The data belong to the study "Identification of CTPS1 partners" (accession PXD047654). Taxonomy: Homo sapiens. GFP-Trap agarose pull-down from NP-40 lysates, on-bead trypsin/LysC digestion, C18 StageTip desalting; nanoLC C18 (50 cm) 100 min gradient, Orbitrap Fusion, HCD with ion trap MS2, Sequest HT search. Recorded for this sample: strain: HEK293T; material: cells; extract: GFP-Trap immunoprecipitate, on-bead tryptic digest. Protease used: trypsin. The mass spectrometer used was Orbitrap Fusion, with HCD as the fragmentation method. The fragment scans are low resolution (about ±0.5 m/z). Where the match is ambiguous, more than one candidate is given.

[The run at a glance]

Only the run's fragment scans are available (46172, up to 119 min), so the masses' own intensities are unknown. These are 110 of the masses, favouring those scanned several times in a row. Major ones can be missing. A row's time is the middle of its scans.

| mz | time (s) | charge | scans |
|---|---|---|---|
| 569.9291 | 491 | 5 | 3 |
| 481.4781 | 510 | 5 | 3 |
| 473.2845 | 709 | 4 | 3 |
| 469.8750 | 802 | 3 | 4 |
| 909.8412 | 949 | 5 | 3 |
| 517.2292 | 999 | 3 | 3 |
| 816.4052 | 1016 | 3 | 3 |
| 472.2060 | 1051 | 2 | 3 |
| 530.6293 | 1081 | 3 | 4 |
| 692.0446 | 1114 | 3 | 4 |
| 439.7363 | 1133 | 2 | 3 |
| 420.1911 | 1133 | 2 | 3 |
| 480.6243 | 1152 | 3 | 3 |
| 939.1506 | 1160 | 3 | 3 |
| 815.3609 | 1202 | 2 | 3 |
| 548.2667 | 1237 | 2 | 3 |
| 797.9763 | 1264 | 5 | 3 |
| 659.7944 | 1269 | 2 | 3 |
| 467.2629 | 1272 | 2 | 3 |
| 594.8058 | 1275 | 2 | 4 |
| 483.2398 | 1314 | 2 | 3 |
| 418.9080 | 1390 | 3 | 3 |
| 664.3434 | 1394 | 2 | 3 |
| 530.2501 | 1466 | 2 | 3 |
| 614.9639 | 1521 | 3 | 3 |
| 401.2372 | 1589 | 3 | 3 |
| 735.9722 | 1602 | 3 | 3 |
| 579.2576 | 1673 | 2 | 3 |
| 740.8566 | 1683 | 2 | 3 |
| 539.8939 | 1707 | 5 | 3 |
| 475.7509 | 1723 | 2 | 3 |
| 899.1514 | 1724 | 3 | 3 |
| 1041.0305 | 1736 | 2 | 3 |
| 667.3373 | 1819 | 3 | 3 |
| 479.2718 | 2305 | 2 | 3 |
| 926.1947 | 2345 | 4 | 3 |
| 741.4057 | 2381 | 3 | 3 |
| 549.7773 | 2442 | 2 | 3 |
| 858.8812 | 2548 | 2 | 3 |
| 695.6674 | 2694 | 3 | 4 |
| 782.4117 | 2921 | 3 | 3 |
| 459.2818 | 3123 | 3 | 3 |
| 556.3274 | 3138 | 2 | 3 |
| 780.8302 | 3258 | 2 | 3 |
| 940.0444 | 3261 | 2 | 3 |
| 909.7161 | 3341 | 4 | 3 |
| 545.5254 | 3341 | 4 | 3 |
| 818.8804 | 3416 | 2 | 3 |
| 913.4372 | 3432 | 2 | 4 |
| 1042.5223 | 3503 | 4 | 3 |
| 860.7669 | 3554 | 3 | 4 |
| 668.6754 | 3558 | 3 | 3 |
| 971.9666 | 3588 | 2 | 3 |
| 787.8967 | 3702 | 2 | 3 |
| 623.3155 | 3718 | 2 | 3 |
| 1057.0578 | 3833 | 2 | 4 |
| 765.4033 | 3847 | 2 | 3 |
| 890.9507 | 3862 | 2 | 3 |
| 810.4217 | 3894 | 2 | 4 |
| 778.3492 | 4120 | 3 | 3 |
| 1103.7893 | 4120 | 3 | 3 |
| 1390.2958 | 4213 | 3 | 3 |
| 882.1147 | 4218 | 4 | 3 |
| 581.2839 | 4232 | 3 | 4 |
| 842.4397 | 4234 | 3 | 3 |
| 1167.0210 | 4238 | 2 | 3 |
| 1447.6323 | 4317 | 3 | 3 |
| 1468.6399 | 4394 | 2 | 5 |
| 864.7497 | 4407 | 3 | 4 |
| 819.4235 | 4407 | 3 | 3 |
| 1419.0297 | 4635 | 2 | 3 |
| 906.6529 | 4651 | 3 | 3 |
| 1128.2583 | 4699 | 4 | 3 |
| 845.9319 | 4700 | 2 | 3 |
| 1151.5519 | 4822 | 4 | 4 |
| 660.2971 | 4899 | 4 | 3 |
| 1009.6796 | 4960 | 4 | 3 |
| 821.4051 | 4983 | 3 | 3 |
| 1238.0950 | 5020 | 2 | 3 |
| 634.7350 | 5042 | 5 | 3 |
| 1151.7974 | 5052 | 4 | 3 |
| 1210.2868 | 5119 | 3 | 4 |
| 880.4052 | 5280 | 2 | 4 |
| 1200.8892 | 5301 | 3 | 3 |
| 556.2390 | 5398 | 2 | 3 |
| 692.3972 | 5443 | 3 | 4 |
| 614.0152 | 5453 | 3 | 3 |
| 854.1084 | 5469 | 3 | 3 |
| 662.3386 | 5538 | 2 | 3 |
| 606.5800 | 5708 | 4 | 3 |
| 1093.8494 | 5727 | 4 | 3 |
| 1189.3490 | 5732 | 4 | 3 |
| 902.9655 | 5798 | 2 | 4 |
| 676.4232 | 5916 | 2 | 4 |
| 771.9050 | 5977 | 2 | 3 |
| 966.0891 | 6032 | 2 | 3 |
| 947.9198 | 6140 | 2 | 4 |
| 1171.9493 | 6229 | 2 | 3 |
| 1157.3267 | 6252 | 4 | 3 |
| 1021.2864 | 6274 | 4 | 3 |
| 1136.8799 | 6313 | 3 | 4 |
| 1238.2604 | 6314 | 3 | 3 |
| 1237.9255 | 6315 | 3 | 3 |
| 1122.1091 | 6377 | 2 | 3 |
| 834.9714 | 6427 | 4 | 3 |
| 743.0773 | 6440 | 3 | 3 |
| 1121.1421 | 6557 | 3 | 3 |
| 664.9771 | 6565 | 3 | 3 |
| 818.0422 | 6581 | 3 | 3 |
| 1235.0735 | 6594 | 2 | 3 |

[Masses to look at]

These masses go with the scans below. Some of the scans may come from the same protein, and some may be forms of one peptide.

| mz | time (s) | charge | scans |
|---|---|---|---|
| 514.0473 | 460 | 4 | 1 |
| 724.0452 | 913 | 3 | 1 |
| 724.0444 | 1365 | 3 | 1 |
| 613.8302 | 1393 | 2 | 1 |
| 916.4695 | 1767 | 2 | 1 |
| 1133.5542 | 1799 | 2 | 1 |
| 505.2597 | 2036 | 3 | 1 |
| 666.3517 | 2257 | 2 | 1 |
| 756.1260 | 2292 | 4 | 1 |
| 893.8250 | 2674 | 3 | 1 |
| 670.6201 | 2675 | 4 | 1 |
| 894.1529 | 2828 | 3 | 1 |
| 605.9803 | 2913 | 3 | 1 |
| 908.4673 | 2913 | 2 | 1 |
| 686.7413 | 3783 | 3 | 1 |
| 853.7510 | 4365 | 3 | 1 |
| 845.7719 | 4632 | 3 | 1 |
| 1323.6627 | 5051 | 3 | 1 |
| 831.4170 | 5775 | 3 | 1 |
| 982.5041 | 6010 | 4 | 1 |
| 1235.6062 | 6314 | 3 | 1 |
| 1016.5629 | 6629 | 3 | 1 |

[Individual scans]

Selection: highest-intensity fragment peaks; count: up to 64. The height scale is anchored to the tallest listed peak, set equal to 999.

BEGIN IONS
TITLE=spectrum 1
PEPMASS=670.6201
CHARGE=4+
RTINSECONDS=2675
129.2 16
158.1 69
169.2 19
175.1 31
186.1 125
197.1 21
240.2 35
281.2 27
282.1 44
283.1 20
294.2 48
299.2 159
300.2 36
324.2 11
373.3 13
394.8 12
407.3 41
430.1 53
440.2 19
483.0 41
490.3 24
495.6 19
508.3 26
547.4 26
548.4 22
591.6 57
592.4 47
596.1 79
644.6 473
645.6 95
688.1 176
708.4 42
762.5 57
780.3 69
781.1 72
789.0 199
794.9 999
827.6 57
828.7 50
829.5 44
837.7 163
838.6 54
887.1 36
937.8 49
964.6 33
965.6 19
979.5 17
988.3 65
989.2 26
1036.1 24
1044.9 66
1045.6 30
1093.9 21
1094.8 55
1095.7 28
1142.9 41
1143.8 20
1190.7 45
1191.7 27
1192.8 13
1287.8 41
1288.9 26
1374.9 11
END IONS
Putative peptide: NALPPVLTTVNGQSPPEHSAPAKVVR
Chance of being right: 0.99
Lower-ranked matches: none close
Source protein: La-related protein 1 (LARP1, Q6PKG0)
Ions assigned: y1 at 175.1 | y3 at 373.3 | y8 at 827.6 | y9 at 964.6 | y9++ at 483.0 | y10++ at 547.4 | y11 at 1190.7 | y16++ at 837.7 | y17++ at 887.1 | y22++ at 1142.9 | b2 at 186.1 | b3 at 299.2 | b3-H2O at 281.2 | b3-NH3 at 282.1 | b21-H2O++ at 1045.6 | b13-H2O++ or y12++ at 644.6 | y13++ or b14-H2O++ at 688.1 | y9 iso1 at 965.6 | y11 iso1 at 1191.7

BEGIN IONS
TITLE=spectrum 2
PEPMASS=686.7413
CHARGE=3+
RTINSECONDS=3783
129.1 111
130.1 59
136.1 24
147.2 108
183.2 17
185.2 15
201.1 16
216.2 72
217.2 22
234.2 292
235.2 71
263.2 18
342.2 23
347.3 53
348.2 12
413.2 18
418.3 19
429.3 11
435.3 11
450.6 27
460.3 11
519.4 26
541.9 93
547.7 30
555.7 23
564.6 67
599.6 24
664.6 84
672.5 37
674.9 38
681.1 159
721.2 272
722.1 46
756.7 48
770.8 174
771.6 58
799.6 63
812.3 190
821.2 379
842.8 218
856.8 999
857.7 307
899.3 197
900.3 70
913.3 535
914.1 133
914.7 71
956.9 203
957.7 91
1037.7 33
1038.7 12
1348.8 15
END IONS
Putative peptide: VYNPRIRVESLLVTAISK
Chance of being right: 0.99
Lower-ranked matches: none close
Source protein: ATP-dependent RNA helicase DHX15 (DHX15, O43143)
Ions assigned: y1 at 147.2 | y2 at 234.2 | y3 at 347.3 | y4 at 418.3 | y5 at 519.4 | b2 at 263.2 | b7++ at 450.6 | b9++ at 564.6 | b11++ at 664.6 | b12++ at 721.2 | b13++ at 770.8 | b14++ at 821.2 | b15++ at 856.8 | b16++ at 913.3 | b17++ at 956.9 | y1-H2O at 129.1 | y2-H2O at 216.2 | y9-NH3 at 914.7 | b14-H2O++ at 812.3 | b14-H2O+++ at 541.9 | p-H2O+++ at 681.1 | Y immonium at 136.1

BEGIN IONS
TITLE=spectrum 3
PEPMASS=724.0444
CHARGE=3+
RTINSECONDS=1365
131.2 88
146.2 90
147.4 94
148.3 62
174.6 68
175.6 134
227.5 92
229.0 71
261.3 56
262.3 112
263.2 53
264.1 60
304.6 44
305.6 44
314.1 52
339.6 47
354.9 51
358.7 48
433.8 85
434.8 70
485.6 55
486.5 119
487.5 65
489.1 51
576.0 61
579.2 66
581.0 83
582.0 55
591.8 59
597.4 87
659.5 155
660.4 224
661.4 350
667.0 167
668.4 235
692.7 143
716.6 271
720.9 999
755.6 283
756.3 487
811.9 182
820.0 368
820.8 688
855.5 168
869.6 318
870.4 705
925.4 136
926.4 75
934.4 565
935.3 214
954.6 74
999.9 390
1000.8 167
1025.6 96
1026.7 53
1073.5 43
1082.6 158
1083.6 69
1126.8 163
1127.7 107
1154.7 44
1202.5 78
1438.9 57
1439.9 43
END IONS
Putative peptide: TAMEVEAPSKPARTSEPQLK
Chance of being right: 0.90
Lower-ranked matches: none close
Source protein: Uncharacterized protein C11orf98 (C11orf98, E9PRG8)
Ions assigned: y1 at 147.4 | y10 at 1126.8 | y13 at 1438.9 | y14++ at 755.6 | y15++ at 820.0 | y16++ at 869.6 | y17++ at 934.4 | y18++ at 999.9 | y18+++ at 667.0 | b6 at 661.4 | y5-NH3 at 597.4 | y17-H2O++ or y17-NH3++ at 925.4 | y10 iso1 at 1127.7 | y13 iso1 at 1439.9

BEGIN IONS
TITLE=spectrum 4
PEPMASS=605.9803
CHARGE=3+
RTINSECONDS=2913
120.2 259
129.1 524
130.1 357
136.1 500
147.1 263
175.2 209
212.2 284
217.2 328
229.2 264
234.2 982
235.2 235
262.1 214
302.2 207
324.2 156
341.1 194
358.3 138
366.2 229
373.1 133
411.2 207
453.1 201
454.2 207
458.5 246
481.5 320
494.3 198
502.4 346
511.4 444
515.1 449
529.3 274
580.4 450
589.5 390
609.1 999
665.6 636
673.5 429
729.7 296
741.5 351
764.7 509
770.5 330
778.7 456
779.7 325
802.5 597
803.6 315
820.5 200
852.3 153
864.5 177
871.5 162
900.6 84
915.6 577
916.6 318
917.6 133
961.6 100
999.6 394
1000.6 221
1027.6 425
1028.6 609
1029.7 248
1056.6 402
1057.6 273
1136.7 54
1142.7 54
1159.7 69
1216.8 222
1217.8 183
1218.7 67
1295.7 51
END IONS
Putative peptide: NNEEIGMLLENNKGIK
Chance of being right: 0.99
Lower-ranked matches: none close
Source protein: ATPase family AAA domain-containing protein 5 (ATAD5, Q96QE3)
Ions assigned: y1 at 147.1 | y6 at 673.5 | y7 at 802.5 | y8 at 915.6 | y8++ at 458.5 | y9 at 1028.6 | y9++ at 515.1 | y10 at 1159.7 | y10++ at 580.4 | y11 at 1216.8 | y11++ at 609.1 | y12++ at 665.6 | b2 at 229.2 | b3 at 358.3 | b14++ at 778.7 | y1-H2O at 129.1 | y10-NH3 at 1142.7 | b2-NH3 at 212.2 | b3-NH3 at 341.1 | b13-H2O++ at 741.5 | y7 iso1 at 803.6 | y8 iso1 at 916.6 | y9 iso1 at 1029.7 | y11 iso1 at 1217.8

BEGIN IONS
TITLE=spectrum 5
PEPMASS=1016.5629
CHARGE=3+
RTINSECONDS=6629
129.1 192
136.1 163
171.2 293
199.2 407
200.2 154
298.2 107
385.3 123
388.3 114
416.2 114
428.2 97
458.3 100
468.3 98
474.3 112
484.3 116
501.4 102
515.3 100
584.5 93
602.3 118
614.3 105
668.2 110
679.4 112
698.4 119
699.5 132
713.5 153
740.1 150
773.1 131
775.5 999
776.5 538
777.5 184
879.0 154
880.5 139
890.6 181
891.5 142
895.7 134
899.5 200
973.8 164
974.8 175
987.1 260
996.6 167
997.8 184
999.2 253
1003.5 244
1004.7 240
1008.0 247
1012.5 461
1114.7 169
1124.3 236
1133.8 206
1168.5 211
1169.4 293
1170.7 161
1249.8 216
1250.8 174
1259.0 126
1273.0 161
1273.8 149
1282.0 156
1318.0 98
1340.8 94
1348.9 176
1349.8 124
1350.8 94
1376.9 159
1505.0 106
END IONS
Putative peptide: VVVSTNIAETSLTIDGVVFVIDPGFAKQK
Chance of being right: 0.90
Lower-ranked matches: none close
Source protein: ATP-dependent RNA helicase DHX15 (DHX15, O43143)
Ions assigned: y4 at 474.3 | y7 at 775.5 | y7++ at 388.3 | y8 at 890.6 | y9 at 1003.5 | y11 at 1249.8 | y12 at 1348.9 | y14 at 1505.0 | y22++ at 1168.5 | y24++ at 1282.0 | b2 at 199.2 | b3 at 298.2 | b4 at 385.3 | b7 at 713.5 | y1-H2O at 129.1 | b5-H2O at 468.3 | b10-H2O at 996.6 | a2 at 171.2 | y7 iso1 at 776.5 | y11 iso1 at 1250.8 | y12 iso1 at 1349.8

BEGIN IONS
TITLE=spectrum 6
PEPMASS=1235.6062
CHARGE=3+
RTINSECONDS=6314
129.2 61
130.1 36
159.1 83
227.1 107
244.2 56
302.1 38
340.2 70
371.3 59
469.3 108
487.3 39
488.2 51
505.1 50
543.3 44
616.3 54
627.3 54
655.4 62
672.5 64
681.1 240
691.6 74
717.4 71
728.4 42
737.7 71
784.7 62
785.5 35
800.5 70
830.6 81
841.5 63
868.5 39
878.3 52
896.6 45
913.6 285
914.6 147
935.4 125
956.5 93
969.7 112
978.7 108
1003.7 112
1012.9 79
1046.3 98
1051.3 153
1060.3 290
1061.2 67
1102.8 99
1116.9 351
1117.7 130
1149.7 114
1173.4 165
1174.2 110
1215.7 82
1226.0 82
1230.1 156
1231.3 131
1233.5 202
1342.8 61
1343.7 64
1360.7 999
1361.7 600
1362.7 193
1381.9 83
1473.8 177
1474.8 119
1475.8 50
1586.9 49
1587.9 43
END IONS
Putative peptide: KELKEGDIPEIEWWDSYIIPNGFDLTEENPK
Chance of being right: 0.99
Lower-ranked matches: none close
Source protein: U4/U6 small nuclear ribonucleoprotein Prp3 (PRPF3, O43395)
Ions assigned: y4 at 487.3 | y5 at 616.3 | y6 at 717.4 | y7 at 830.6 | y10 at 1149.7 | y12 at 1360.7 | y12++ at 681.1 | y13 at 1473.8 | y13++ at 737.7 | y14 at 1586.9 | b3 at 371.3 | b7 at 800.5 | b8 at 913.6 | b12 at 1381.9 | b12++ at 691.6 | b13++ at 784.7 | b15++ at 935.4 | b16++ at 978.7 | b17++ at 1060.3 | b19++ at 1173.4 | y1-H2O at 129.2 | y2-NH3 at 227.1 | y3-H2O at 340.2 | y4-H2O at 469.3 | y12-H2O at 1342.8 | y12-NH3 at 1343.7 | b8-NH3 at 896.6 | b16-H2O++ at 969.7 | b17-H2O++ at 1051.3 | b18++ or b28+++ at 1116.9 | W immonium at 159.1 | b8 iso1 at 914.6 | y12 iso1 at 1361.7 | y13 iso1 at 1474.8 | y14 iso1 at 1587.9

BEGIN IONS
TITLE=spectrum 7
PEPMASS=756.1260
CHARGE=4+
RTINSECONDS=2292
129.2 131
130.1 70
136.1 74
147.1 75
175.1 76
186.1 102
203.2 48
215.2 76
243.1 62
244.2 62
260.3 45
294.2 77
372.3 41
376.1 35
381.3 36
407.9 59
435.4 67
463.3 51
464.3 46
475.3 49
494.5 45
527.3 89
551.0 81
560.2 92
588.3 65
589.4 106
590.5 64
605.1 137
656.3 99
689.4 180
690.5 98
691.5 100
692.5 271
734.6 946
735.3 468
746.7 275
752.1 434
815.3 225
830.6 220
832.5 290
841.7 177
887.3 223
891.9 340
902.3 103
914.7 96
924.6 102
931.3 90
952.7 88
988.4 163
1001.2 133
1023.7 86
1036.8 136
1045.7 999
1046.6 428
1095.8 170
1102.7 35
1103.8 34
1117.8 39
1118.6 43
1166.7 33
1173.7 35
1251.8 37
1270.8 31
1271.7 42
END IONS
Putative peptide: SGRISSTPTTETIRGIDSDDVQDNSQLK as its M+1 isotope
Chance of being right: 0.90
Lower-ranked matches: none close
Source protein: ATPase family AAA domain-containing protein 5 (ATAD5, Q96QE3)
Ions assigned: y1 at 147.1 | y2 at 260.3 | y4 at 475.3 | y5 at 589.4 | y7 at 832.5 | y16++ at 902.3 | y17++ at 952.7 | y21++ at 1166.7 | b6 at 588.3 | b7 at 689.4 | b20++ at 1045.7 | y1-H2O at 129.2 | y2-NH3 at 243.1 | y23-H2O++ at 1251.8 | b20-H2O++ at 1036.8 | b17++ or b9 at 887.3 | b19++ or b10 at 988.4 | b7 iso1 at 690.5

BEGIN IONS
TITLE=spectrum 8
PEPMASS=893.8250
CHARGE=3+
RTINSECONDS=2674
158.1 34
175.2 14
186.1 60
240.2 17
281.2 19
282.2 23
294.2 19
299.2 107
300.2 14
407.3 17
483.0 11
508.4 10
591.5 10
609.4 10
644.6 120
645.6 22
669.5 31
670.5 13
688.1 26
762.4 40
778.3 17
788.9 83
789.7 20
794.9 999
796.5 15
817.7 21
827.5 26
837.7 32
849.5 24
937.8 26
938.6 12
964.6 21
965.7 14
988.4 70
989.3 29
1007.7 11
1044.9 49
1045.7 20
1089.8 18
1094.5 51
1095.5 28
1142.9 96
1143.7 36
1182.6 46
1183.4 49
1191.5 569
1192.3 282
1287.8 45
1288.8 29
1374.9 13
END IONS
Same neutral mass as scan 1, in a different charge state and at about the same time. Recurring here: scan 1's b2, b3, y1, y8, y9, y16++ and y22++.
Putative peptide: NALPPVLTTVNGQSPPEHSAPAKVVR
Chance of being right: 0.99
Lower-ranked matches: none close
Source protein: La-related protein 1 (LARP1, Q6PKG0)
Ions assigned: y1 at 175.2 | y6 at 669.5 | y8 at 827.5 | y9 at 964.6 | y16++ at 837.7 | y18++ at 937.8 | y19++ at 988.4 | y20++ at 1044.9 | y22++ at 1142.9 | y22+++ at 762.4 | y23++ at 1191.5 | y23+++ at 794.9 | b2 at 186.1 | b3 at 299.2 | b3-NH3 at 282.2 | b17-H2O++ at 849.5 | y12++ or b13-H2O++ at 644.6 | y23-NH3+++ or y23-H2O+++ at 788.9 | y6 iso1 at 670.5 | y9 iso1 at 965.7

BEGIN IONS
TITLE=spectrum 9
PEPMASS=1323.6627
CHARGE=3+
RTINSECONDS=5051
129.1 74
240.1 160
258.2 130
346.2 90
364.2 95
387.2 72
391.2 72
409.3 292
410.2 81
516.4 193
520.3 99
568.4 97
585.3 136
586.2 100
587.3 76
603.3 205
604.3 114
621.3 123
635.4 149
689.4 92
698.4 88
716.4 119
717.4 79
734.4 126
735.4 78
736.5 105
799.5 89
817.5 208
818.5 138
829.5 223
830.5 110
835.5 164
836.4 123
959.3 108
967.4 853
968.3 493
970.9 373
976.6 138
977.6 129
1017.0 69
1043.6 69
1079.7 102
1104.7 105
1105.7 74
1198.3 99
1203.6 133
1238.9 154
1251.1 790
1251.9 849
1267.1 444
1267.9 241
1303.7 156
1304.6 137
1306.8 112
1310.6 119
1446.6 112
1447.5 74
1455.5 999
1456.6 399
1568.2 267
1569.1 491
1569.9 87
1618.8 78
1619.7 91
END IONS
Putative peptide: EQFDTLTPEPPVDPNQEVPPGPPRFQQVPTDALANK
Chance of being right: 0.90
Lower-ranked matches: none close
Source protein: La-related protein 1 (LARP1, Q6PKG0)
Ions assigned: y5 at 516.4 | y8 at 829.5 | y18++ at 967.4 | y19++ at 1017.0 | y23++ at 1251.1 | y29++ at 1568.2 | y30++ at 1618.8 | b2 at 258.2 | b4 at 520.3 | b5 at 621.3 | b6 at 734.4 | b7 at 835.5 | b29++ at 1619.7 | y1-H2O at 129.1 | b2-H2O at 240.1 | b3-H2O at 387.2 | b5-H2O at 603.3 | b6-H2O at 716.4 | b7-H2O at 817.5 | b9-H2O at 1043.6 | b6 iso1 at 735.4 | b7-H2O iso1 at 818.5 | y8 iso1 at 830.5

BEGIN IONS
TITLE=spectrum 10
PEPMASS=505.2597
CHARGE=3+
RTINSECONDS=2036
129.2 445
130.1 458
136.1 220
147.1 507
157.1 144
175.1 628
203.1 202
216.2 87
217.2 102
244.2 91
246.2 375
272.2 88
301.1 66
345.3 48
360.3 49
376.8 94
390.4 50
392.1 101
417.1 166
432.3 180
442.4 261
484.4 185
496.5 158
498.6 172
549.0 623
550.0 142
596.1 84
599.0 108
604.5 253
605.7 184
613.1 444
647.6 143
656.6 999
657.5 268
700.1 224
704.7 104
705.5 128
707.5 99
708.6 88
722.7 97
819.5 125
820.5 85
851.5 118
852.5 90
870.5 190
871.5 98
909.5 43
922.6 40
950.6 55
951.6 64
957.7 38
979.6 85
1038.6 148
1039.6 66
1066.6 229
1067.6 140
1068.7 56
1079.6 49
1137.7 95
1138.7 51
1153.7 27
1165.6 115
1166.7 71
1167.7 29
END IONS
Putative peptide: DSSQTSRFYPVVK
Chance of being right: 0.99
Lower-ranked matches: none close
Source protein: La-related protein 1 (LARP1, Q6PKG0)
Ions assigned: y1 at 147.1 | y2 at 246.2 | y3 at 345.3 | y4 at 442.4 | y6++ at 376.8 | y8++ at 498.6 | y9++ at 549.0 | y10++ at 613.1 | y11++ at 656.6 | y12++ at 700.1 | b2 at 203.1 | b8 at 909.5 | y1-H2O at 129.2 | y1-NH3 at 130.1 | y9-NH3 at 1079.6 | b3-H2O at 272.2 | a2 at 175.1 | Y immonium at 136.1

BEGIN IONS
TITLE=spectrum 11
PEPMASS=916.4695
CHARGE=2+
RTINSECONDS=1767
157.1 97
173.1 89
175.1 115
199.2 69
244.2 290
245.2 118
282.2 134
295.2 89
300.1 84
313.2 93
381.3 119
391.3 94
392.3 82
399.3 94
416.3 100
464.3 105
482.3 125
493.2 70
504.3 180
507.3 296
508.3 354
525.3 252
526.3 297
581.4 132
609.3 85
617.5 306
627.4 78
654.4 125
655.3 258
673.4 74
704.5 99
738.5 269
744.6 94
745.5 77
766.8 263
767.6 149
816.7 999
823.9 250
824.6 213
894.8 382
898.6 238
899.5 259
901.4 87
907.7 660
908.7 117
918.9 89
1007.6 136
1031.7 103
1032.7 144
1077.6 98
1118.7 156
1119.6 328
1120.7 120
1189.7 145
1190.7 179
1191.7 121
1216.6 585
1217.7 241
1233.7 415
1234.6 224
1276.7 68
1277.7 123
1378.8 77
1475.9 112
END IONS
Putative peptide: SLPTTVPESPNYRNTR
Chance of being right: 0.90
Lower-ranked matches: none close
Source protein: La-related protein 1 (LARP1, Q6PKG0)
Ions assigned: y1 at 175.1 | y8 at 1007.6 | y8++ at 504.3 | y10 at 1233.7 | y10++ at 617.5 | y14++ at 816.7 | b4 at 399.3 | y1-H2O at 157.1 | y9-NH3 at 1119.6 | y10-NH3 at 1216.6 | b4-H2O at 381.3 | b5-H2O at 482.3 | b6-H2O at 581.4 | a2 at 173.1 | p-H2O++ at 907.7 | y9-NH3 iso1 at 1120.7 | y10-NH3 iso1 at 1217.7 | y10 iso1 at 1234.6

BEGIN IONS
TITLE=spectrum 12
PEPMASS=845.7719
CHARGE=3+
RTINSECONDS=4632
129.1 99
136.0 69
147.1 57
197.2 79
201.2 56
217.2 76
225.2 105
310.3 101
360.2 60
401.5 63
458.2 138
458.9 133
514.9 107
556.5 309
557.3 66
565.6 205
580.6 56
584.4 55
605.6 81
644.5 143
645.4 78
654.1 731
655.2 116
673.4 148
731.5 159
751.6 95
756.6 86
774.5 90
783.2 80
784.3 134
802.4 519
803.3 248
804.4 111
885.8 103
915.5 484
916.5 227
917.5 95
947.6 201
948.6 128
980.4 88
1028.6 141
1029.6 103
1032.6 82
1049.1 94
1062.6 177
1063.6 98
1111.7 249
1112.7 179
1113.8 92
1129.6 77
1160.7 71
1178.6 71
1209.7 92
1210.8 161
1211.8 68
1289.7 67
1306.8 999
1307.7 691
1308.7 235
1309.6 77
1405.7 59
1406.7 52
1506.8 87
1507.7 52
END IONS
Putative peptide: HSLYTAELITVPFDSESPIRMK as its M+1 isotope
Chance of being right: 0.99
Lower-ranked matches: none close
Source protein: ATPase family AAA domain-containing protein 5 (ATAD5, Q96QE3)
Ions assigned: y1 at 147.1 | y5 at 644.5 | y6 at 731.5 | y8 at 947.6 | y9 at 1062.6 | y10 at 1209.7 | y10++ at 605.6 | y11 at 1306.8 | y11++ at 654.1 | y12 at 1405.7 | y13 at 1506.8 | b2 at 225.2 | b6 at 673.4 | b7 at 802.4 | b8 at 915.5 | b8++ at 458.2 | b9 at 1028.6 | b9++ at 514.9 | b10 at 1129.6 | b10++ at 565.6 | y1-H2O at 129.1 | y11-NH3 at 1289.7 | b5-H2O at 584.4 | b10-H2O at 1111.7 | b10-H2O++ at 556.5 | b11-H2O at 1210.8 | a2 at 197.2 | a3 at 310.3 | Y immonium at 136.0 | y5 iso1 at 645.4 | b7 iso1 at 803.3 | b8 iso1 at 916.5 | y8 iso1 at 948.6 | b9 iso1 at 1029.6 | y9 iso1 at 1063.6 | b10-H2O iso1 at 1112.7 | b11-H2O iso1 at 1211.8 | y11 iso1 at 1307.7 | y12 iso1 at 1406.7 | y13 iso1 at 1507.7

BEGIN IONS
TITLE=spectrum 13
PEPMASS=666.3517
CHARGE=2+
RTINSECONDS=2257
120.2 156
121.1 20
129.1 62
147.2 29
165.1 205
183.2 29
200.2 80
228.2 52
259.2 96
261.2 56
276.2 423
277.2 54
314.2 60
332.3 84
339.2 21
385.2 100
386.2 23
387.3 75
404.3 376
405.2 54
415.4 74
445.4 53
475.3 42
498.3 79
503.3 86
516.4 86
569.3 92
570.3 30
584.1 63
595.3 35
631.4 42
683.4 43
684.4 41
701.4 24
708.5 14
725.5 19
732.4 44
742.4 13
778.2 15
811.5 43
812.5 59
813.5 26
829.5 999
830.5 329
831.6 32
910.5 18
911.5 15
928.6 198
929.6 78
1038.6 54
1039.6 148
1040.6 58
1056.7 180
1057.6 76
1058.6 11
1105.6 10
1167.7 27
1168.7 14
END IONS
Putative peptide: FQQVPTDALANK
Chance of being right: 0.99
Lower-ranked matches: none close
Source protein: La-related protein 1 (LARP1, Q6PKG0)
Ions assigned: y1 at 147.2 | y2 at 261.2 | y3 at 332.3 | y4 at 445.4 | y5 at 516.4 | y6 at 631.4 | y7 at 732.4 | y8 at 829.5 | y8++ at 415.4 | y9 at 928.6 | y10 at 1056.7 | b2 at 276.2 | b3 at 404.3 | b4 at 503.3 | b6 at 701.4 | y1-H2O at 129.1 | y3-H2O at 314.2 | y5-H2O at 498.3 | y8-H2O at 811.5 | y8-NH3 at 812.5 | y9-H2O at 910.5 | y10-H2O at 1038.6 | y10-NH3 at 1039.6 | b2-NH3 at 259.2 | b3-NH3 at 387.3 | b6-H2O at 683.4 | a4 at 475.3 | b3 iso1 at 405.2 | y8-NH3 iso1 at 813.5 | y8 iso1 at 830.5 | y9 iso1 at 929.6 | y10-NH3 iso1 at 1040.6 | y10 iso1 at 1057.6

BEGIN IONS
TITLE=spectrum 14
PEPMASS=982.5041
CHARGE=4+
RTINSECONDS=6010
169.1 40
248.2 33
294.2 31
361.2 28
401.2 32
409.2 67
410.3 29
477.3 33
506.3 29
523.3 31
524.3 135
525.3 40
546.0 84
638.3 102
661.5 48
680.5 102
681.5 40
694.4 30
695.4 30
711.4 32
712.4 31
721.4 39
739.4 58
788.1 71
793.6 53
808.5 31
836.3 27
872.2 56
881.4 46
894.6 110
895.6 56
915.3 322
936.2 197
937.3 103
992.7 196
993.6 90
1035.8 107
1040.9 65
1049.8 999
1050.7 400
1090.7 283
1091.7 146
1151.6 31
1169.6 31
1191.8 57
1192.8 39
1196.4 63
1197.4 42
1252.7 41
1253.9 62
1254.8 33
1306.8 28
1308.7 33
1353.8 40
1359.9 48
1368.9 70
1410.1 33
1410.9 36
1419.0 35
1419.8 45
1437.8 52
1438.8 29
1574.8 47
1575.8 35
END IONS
Putative peptide: REDYFGITNLVEHPAQLNPPVDNDTPVTLGVYLTK as its M+1 isotope
Chance of being right: 0.30
Lower-ranked matches: REDYFGITNLVEHPAQLN[Deamidated]PPVDNDTPVTLGVYLTK (0.30); REDYFGITNLVEHPAQLNPPVDN[Deamidated]DTPVTLGVYLTK (0.15); REDYFGITNLVEHPAQ[Deamidated]LNPPVDNDTPVTLGVYLTK (0.10)
Source protein: U4/U6 small nuclear ribonucleoprotein Prp3 (PRPF3, O43395)
Ions assigned (best match): y2 at 248.2 | y3 at 361.2 | y4 at 524.3 | y6 at 680.5 | y7 at 793.6 | y8 at 894.6 | y9 at 993.6 | y10 at 1090.7 | y10++ at 546.0 | y11 at 1191.8 | y12 at 1306.8 | y17++ at 915.3 | b3 at 401.2 | b5 at 711.4 | b7 at 881.4 | b11 at 1308.7 | b12 at 1437.8 | b13 at 1574.8 | b13++ at 788.1 | b16++ at 936.2 | b17++ at 992.7 | b18++ at 1049.8 | b21++ at 1196.4 | b22++ at 1253.9 | y4-H2O at 506.3 | y4 iso1 at 525.3 | y6 iso1 at 681.5 | y8 iso1 at 895.6 | y10 iso1 at 1091.7 | y11 iso1 at 1192.8 | b12 iso1 at 1438.8 | b13 iso1 at 1575.8

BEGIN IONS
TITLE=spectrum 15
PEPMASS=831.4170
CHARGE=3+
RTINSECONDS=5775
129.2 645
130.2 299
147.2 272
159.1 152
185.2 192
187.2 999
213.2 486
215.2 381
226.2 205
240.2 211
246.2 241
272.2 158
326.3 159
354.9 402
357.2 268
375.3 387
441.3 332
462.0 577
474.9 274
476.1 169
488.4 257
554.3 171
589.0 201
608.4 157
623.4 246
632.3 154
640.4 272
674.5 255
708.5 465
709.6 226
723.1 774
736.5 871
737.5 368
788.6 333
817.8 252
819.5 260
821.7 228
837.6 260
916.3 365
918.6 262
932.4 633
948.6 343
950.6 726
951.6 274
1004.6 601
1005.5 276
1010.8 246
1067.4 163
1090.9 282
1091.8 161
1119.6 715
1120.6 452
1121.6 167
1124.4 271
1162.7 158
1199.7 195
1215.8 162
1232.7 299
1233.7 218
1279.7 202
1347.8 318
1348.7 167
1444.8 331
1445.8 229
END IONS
Putative peptide: QGTGSLSESSIPSVSDTSTPRRSR
Chance of being right: 0.30
Lower-ranked matches: none close
Source protein: Voltage-dependent R-type calcium channel subunit alpha-1E (CACNA1E, Q15878), if the peptide is right
Ions assigned: y10 at 1162.7 | y13++ at 723.1 | y21+++ at 736.5 | b17++ at 817.8 | b4-H2O at 326.3

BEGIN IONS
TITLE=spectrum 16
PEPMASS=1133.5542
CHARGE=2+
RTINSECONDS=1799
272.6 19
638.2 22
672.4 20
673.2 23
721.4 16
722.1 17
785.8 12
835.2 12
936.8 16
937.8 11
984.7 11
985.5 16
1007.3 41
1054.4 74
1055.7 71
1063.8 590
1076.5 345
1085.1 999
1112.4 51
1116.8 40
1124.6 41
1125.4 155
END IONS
Putative peptide: SLPTTVPES[Phospho]PNYRNTRTPR
Chance of being right: 0.60
Lower-ranked matches: SLPTTVPESPNYRNTRT[Phospho]PR (0.15)
These differ only in where the modification sits.
Source protein: La-related protein 1 (LARP1, Q6PKG0), if the peptide is right
Ions assigned (best match): y8 at 1063.8 | y10++ at 638.2 | y11-H3PO4++ at 672.4 | p-H2O++ at 1124.6 | p-NH3++ at 1125.4

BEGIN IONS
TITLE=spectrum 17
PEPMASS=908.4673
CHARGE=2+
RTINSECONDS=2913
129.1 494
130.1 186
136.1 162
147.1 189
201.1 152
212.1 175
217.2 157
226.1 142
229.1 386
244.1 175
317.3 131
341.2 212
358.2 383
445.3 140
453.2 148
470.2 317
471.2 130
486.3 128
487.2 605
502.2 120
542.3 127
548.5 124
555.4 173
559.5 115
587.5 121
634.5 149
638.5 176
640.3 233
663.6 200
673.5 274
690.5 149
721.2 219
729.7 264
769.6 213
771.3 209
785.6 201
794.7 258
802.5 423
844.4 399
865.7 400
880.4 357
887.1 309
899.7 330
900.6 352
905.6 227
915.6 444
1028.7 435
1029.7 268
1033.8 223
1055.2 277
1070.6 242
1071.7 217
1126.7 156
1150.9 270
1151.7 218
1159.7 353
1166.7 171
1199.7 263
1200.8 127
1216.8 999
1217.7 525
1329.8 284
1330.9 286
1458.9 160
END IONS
The same neutral mass as scan 4, at another charge and at about the same time. The peaks in common include scan 4's b3, y1, y6, y7, y8, y9, y10 and y11.
Putative peptide: NNEEIGMLLENNKGIK
Chance of being right: 0.99
Lower-ranked matches: none close
Source protein: ATPase family AAA domain-containing protein 5 (ATAD5, Q96QE3)
Ions assigned: y1 at 147.1 | y3 at 317.3 | y4 at 445.3 | y5 at 559.5 | y6 at 673.5 | y7 at 802.5 | y8 at 915.6 | y9 at 1028.7 | y10 at 1159.7 | y11 at 1216.8 | y12 at 1329.8 | y13 at 1458.9 | y14++ at 794.7 | b2 at 229.1 | b3 at 358.2 | b4 at 487.2 | y1-H2O at 129.1 | y5-NH3 at 542.3 | y11-NH3 at 1199.7 | b2-NH3 at 212.1 | b3-NH3 at 341.2 | b4-NH3 at 470.2 | b6-NH3 at 640.3 | b7-NH3 at 771.3 | a2 at 201.1 | y7-NH3 or y14-H2O++ at 785.6 | p-H2O++ at 899.7 | b4-NH3 iso1 at 471.2 | y9 iso1 at 1029.7 | y11-NH3 iso1 at 1200.8 | y11 iso1 at 1217.7 | y12 iso1 at 1330.9

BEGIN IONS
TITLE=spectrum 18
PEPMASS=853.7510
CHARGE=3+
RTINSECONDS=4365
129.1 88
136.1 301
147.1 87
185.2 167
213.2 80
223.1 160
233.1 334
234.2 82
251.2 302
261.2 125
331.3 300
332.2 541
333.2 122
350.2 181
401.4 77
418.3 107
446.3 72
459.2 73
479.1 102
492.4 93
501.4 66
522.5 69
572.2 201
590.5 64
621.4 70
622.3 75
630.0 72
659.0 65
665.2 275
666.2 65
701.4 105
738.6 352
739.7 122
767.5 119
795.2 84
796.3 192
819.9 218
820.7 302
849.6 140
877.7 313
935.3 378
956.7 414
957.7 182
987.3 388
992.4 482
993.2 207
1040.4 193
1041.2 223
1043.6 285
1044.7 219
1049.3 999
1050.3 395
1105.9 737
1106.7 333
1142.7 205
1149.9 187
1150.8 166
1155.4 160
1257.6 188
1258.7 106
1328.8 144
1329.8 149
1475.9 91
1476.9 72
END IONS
Putative peptide: YSVLNNDDYFADVSPLRATSPSK
Chance of being right: 0.99
Lower-ranked matches: none close
Source protein: Lysine-rich nucleolar protein 1 (KNOP1, Q1ED39)
Ions assigned: y1 at 147.1 | y2 at 234.2 | y3 at 331.3 | y4 at 418.3 | y6 at 590.5 | y9 at 956.7 | y9++ at 479.1 | y10 at 1043.6 | y10++ at 522.5 | y11 at 1142.7 | y11++ at 572.2 | y12 at 1257.6 | y13 at 1328.8 | y13++ at 665.2 | y14 at 1475.9 | y14++ at 738.6 | y15++ at 819.9 | y16++ at 877.7 | y17++ at 935.3 | y18++ at 992.4 | y19++ at 1049.3 | y20++ at 1105.9 | y21++ at 1155.4 | b2 at 251.2 | b3 at 350.2 | y1-H2O at 129.1 | y4-NH3 at 401.4 | y5-H2O at 501.4 | b2-H2O at 233.1 | b3-H2O at 332.2 | b4-NH3 at 446.3 | a2 at 223.1 | Y immonium at 136.1 | y9 iso1 at 957.7 | y10 iso1 at 1044.7 | y12 iso1 at 1258.7 | y13 iso1 at 1329.8 | y14 iso1 at 1476.9

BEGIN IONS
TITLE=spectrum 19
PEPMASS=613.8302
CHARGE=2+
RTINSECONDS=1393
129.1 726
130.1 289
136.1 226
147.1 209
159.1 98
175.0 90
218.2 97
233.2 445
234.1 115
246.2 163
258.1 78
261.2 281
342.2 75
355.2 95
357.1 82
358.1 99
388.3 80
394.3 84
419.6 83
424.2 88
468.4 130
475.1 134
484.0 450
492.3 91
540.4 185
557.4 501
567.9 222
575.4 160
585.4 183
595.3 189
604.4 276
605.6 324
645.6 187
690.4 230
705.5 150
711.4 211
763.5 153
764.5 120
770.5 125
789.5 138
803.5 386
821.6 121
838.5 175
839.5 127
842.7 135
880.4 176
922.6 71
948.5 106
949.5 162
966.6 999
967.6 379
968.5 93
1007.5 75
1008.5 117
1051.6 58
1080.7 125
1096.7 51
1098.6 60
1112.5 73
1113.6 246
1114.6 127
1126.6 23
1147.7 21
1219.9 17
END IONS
Putative peptide: IFYIDRNASK
Chance of being right: 0.99
Lower-ranked matches: none close
Source protein: Lysine-rich nucleolar protein 1 (KNOP1, Q1ED39)
Ions assigned: y1 at 147.1 | y2 at 234.1 | y5 at 575.4 | y6 at 690.4 | y7 at 803.5 | y8 at 966.6 | y8++ at 484.0 | y9 at 1113.6 | y9++ at 557.4 | b2 at 261.2 | b3 at 424.2 | b7 at 922.6 | b9 at 1080.7 | y1-H2O at 129.1 | y8-H2O at 948.5 | y8-NH3 at 949.5 | y9-NH3 at 1096.7 | a2 at 233.2 | Y immonium at 136.1 | y8 iso1 at 967.6 | y9 iso1 at 1114.6

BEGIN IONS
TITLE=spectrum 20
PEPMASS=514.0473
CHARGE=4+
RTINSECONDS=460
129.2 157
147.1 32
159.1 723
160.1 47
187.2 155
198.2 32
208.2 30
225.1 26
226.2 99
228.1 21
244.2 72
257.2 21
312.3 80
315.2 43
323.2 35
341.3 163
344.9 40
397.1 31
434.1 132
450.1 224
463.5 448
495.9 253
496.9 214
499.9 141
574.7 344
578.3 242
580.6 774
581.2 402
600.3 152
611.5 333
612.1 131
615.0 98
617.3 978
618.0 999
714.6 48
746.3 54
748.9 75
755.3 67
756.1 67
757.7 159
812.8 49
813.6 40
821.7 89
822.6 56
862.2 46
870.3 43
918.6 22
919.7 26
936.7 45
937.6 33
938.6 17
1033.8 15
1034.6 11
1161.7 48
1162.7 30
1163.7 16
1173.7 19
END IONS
Putative peptide: SVQPQSHKPQPTRKLPPK
Chance of being right: 0.99
Lower-ranked matches: none close
Source protein: La-related protein 1 (LARP1, Q6PKG0)
Ions assigned: y1 at 147.1 | y2 at 244.2 | y3 at 341.3 | y8 at 936.7 | y10 at 1161.7 | y10++ at 581.2 | y13++ at 757.7 | y14++ at 821.7 | y15++ at 870.3 | y15+++ at 580.6 | b2 at 187.2 | b3 at 315.2 | y1-H2O at 129.2 | y2-H2O at 226.2 | y3-H2O at 323.2 | y8-H2O at 918.6 | a2 at 159.1 | y8 iso1 at 937.6 | y10 iso1 at 1162.7

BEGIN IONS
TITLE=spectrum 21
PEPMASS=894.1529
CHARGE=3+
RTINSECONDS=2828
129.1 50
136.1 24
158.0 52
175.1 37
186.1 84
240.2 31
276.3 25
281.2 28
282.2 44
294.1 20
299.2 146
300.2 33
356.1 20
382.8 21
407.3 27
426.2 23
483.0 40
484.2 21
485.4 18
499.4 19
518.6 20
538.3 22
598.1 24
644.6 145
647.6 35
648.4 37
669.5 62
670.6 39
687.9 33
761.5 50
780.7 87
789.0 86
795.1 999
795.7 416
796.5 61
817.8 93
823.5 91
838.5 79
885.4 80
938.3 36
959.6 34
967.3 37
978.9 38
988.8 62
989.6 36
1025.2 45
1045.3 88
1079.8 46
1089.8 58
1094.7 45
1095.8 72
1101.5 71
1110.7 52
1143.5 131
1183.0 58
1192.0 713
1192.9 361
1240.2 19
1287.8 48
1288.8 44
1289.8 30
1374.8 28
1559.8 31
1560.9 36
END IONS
Against scan 8, this peptide measures about 0.98 Da heavier. The peaks in common include scan 8's b2, b3, y1, y6, y18++, y20++ and y23++.
Putative peptide: NALPPVLTTVN[Deamidated]GQSPPEHSAPAKVVR
Chance of being right: 0.90
Lower-ranked matches: NALPPVLTTVNGQ[Deamidated]SPPEHSAPAKVVR (0.10)
These differ only in where the modification sits.
Source protein: La-related protein 1 (LARP1, Q6PKG0)
Ions assigned (best match): y1 at 175.1 | y6 at 669.5 | y9++ at 483.0 | y12 at 1287.8 | y12++ at 644.6 | y13 at 1374.8 | y13++ at 687.9 | y15 at 1559.8 | y15++ at 780.7 | y18++ at 938.3 | y20++ at 1045.3 | y21++ at 1094.7 | y22++ at 1143.5 | y23++ at 1192.0 | b2 at 186.1 | b3 at 299.2 | y23-H2O+++ at 789.0 | b3-H2O at 281.2 | b3-NH3 at 282.2 | y12 iso1 at 1288.8 | y15 iso1 at 1560.9

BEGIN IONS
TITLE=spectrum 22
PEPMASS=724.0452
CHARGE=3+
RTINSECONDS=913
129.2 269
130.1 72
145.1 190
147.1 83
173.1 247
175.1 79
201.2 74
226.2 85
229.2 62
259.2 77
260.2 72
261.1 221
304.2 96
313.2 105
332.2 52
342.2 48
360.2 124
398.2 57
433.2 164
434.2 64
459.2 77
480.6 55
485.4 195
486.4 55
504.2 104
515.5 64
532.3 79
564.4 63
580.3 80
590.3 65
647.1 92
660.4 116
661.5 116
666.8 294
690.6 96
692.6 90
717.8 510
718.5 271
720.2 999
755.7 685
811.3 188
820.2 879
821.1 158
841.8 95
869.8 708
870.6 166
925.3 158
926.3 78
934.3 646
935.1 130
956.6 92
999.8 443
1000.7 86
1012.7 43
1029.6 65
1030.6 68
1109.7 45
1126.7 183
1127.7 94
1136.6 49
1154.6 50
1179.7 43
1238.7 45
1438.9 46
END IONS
The same precursor as scan 3, but 8 min earlier. Recurring here: scan 3's y10, y13, y14++, y15++, y16++, y17++, y18++ and y18+++.
Putative peptide: TAMEVEAPSKPARTSEPQLK
Chance of being right: 0.99
Lower-ranked matches: none close
Source protein: Uncharacterized protein C11orf98 (C11orf98, E9PRG8)
Ions assigned: y1 at 147.1 | y4 at 485.4 | y9 at 1029.6 | y9++ at 515.5 | y10 at 1126.7 | y13 at 1438.9 | y13++ at 720.2 | y14++ at 755.7 | y15++ at 820.2 | y16++ at 869.8 | y16+++ at 580.3 | y17++ at 934.3 | y18++ at 999.8 | y18+++ at 666.8 | y19+++ at 690.6 | b2 at 173.1 | b3 at 304.2 | b4 at 433.2 | b5 at 532.3 | b6 at 661.5 | y1-H2O at 129.2 | y10-NH3 at 1109.7 | y17-H2O++ at 925.3 | a2 at 145.1 | y14+++ or a5 at 504.2 | p-H2O+++ at 717.8 | b4 iso1 at 434.2 | y4 iso1 at 486.4 | y10 iso1 at 1127.7

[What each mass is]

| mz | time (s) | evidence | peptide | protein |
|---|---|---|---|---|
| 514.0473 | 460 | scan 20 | SVQPQSHKPQPTRKLPPK | LARP1 |
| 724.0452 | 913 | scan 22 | TAMEVEAPSKPARTSEPQLK | C11orf98 |
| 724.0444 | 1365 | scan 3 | TAMEVEAPSKPARTSEPQLK | C11orf98 |
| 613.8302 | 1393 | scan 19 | IFYIDRNASK | KNOP1 |
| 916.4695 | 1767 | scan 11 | SLPTTVPESPNYRNTR | LARP1 |
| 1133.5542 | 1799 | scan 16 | SLPTTVPES[Phospho]PNYRNTRTPR (uncertain) | LARP1, if the peptide is right |
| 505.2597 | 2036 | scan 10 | DSSQTSRFYPVVK | LARP1 |
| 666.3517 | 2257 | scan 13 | FQQVPTDALANK | LARP1 |
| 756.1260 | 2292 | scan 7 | SGRISSTPTTETIRGIDSDDVQDNSQLK as its M+1 isotope | ATAD5 |
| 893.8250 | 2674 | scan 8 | NALPPVLTTVNGQSPPEHSAPAKVVR | LARP1 |
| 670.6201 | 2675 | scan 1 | NALPPVLTTVNGQSPPEHSAPAKVVR | LARP1 |
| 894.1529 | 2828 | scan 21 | NALPPVLTTVN[Deamidated]GQSPPEHSAPAKVVR (site uncertain) | LARP1 |
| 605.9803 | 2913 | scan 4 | NNEEIGMLLENNKGIK | ATAD5 |
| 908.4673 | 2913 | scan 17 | NNEEIGMLLENNKGIK | ATAD5 |
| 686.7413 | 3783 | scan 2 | VYNPRIRVESLLVTAISK | DHX15 |
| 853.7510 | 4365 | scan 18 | YSVLNNDDYFADVSPLRATSPSK | KNOP1 |
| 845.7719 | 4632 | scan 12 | HSLYTAELITVPFDSESPIRMK as its M+1 isotope | ATAD5 |
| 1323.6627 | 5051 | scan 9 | EQFDTLTPEPPVDPNQEVPPGPPRFQQVPTDALANK | LARP1 |
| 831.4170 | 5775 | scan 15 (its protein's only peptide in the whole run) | QGTGSLSESSIPSVSDTSTPRRSR (only a guess) | CACNA1E, if the peptide is right (rests on one peptide) |
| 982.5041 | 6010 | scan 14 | REDYFGITNLVEHPAQLNPPVDNDTPVTLGVYLTK as its M+1 isotope (modification uncertain) | PRPF3 |
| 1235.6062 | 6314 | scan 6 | KELKEGDIPEIEWWDSYIIPNGFDLTEENPK | PRPF3 |
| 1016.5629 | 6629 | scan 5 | VVVSTNIAETSLTIDGVVFVIDPGFAKQK | DHX15 |

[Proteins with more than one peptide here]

- Scans 1, 8, 9, 10, 11, 13, 20 and 21: 6 peptides of La-related protein 1 (LARP1, Q6PKG0). These scans cover residues 130-155, 186-203, 718-753, 766-781 and 793-805 of its 1096 residues. Scan 16 may belong here too.
- Scans 2 and 5: 2 peptides of ATP-dependent RNA helicase DHX15 (DHX15, O43143). These scans cover residues 417-463 of its 795 residues.
- Scans 4, 7, 12 and 17: 3 peptides of ATPase family AAA domain-containing protein 5 (ATAD5, Q96QE3). These scans cover residues 597-624, 637-658 and 1249-1264 of its 1844 residues.
- Scans 6 and 14: 2 peptides of U4/U6 small nuclear ribonucleoprotein Prp3 (PRPF3, O43395). These scans cover residues 377-442 of its 683 residues.
- Scans 18 and 19: 2 peptides of Lysine-rich nucleolar protein 1 (KNOP1, Q1ED39). These scans cover residues 29-51 and 443-452 of its 458 residues.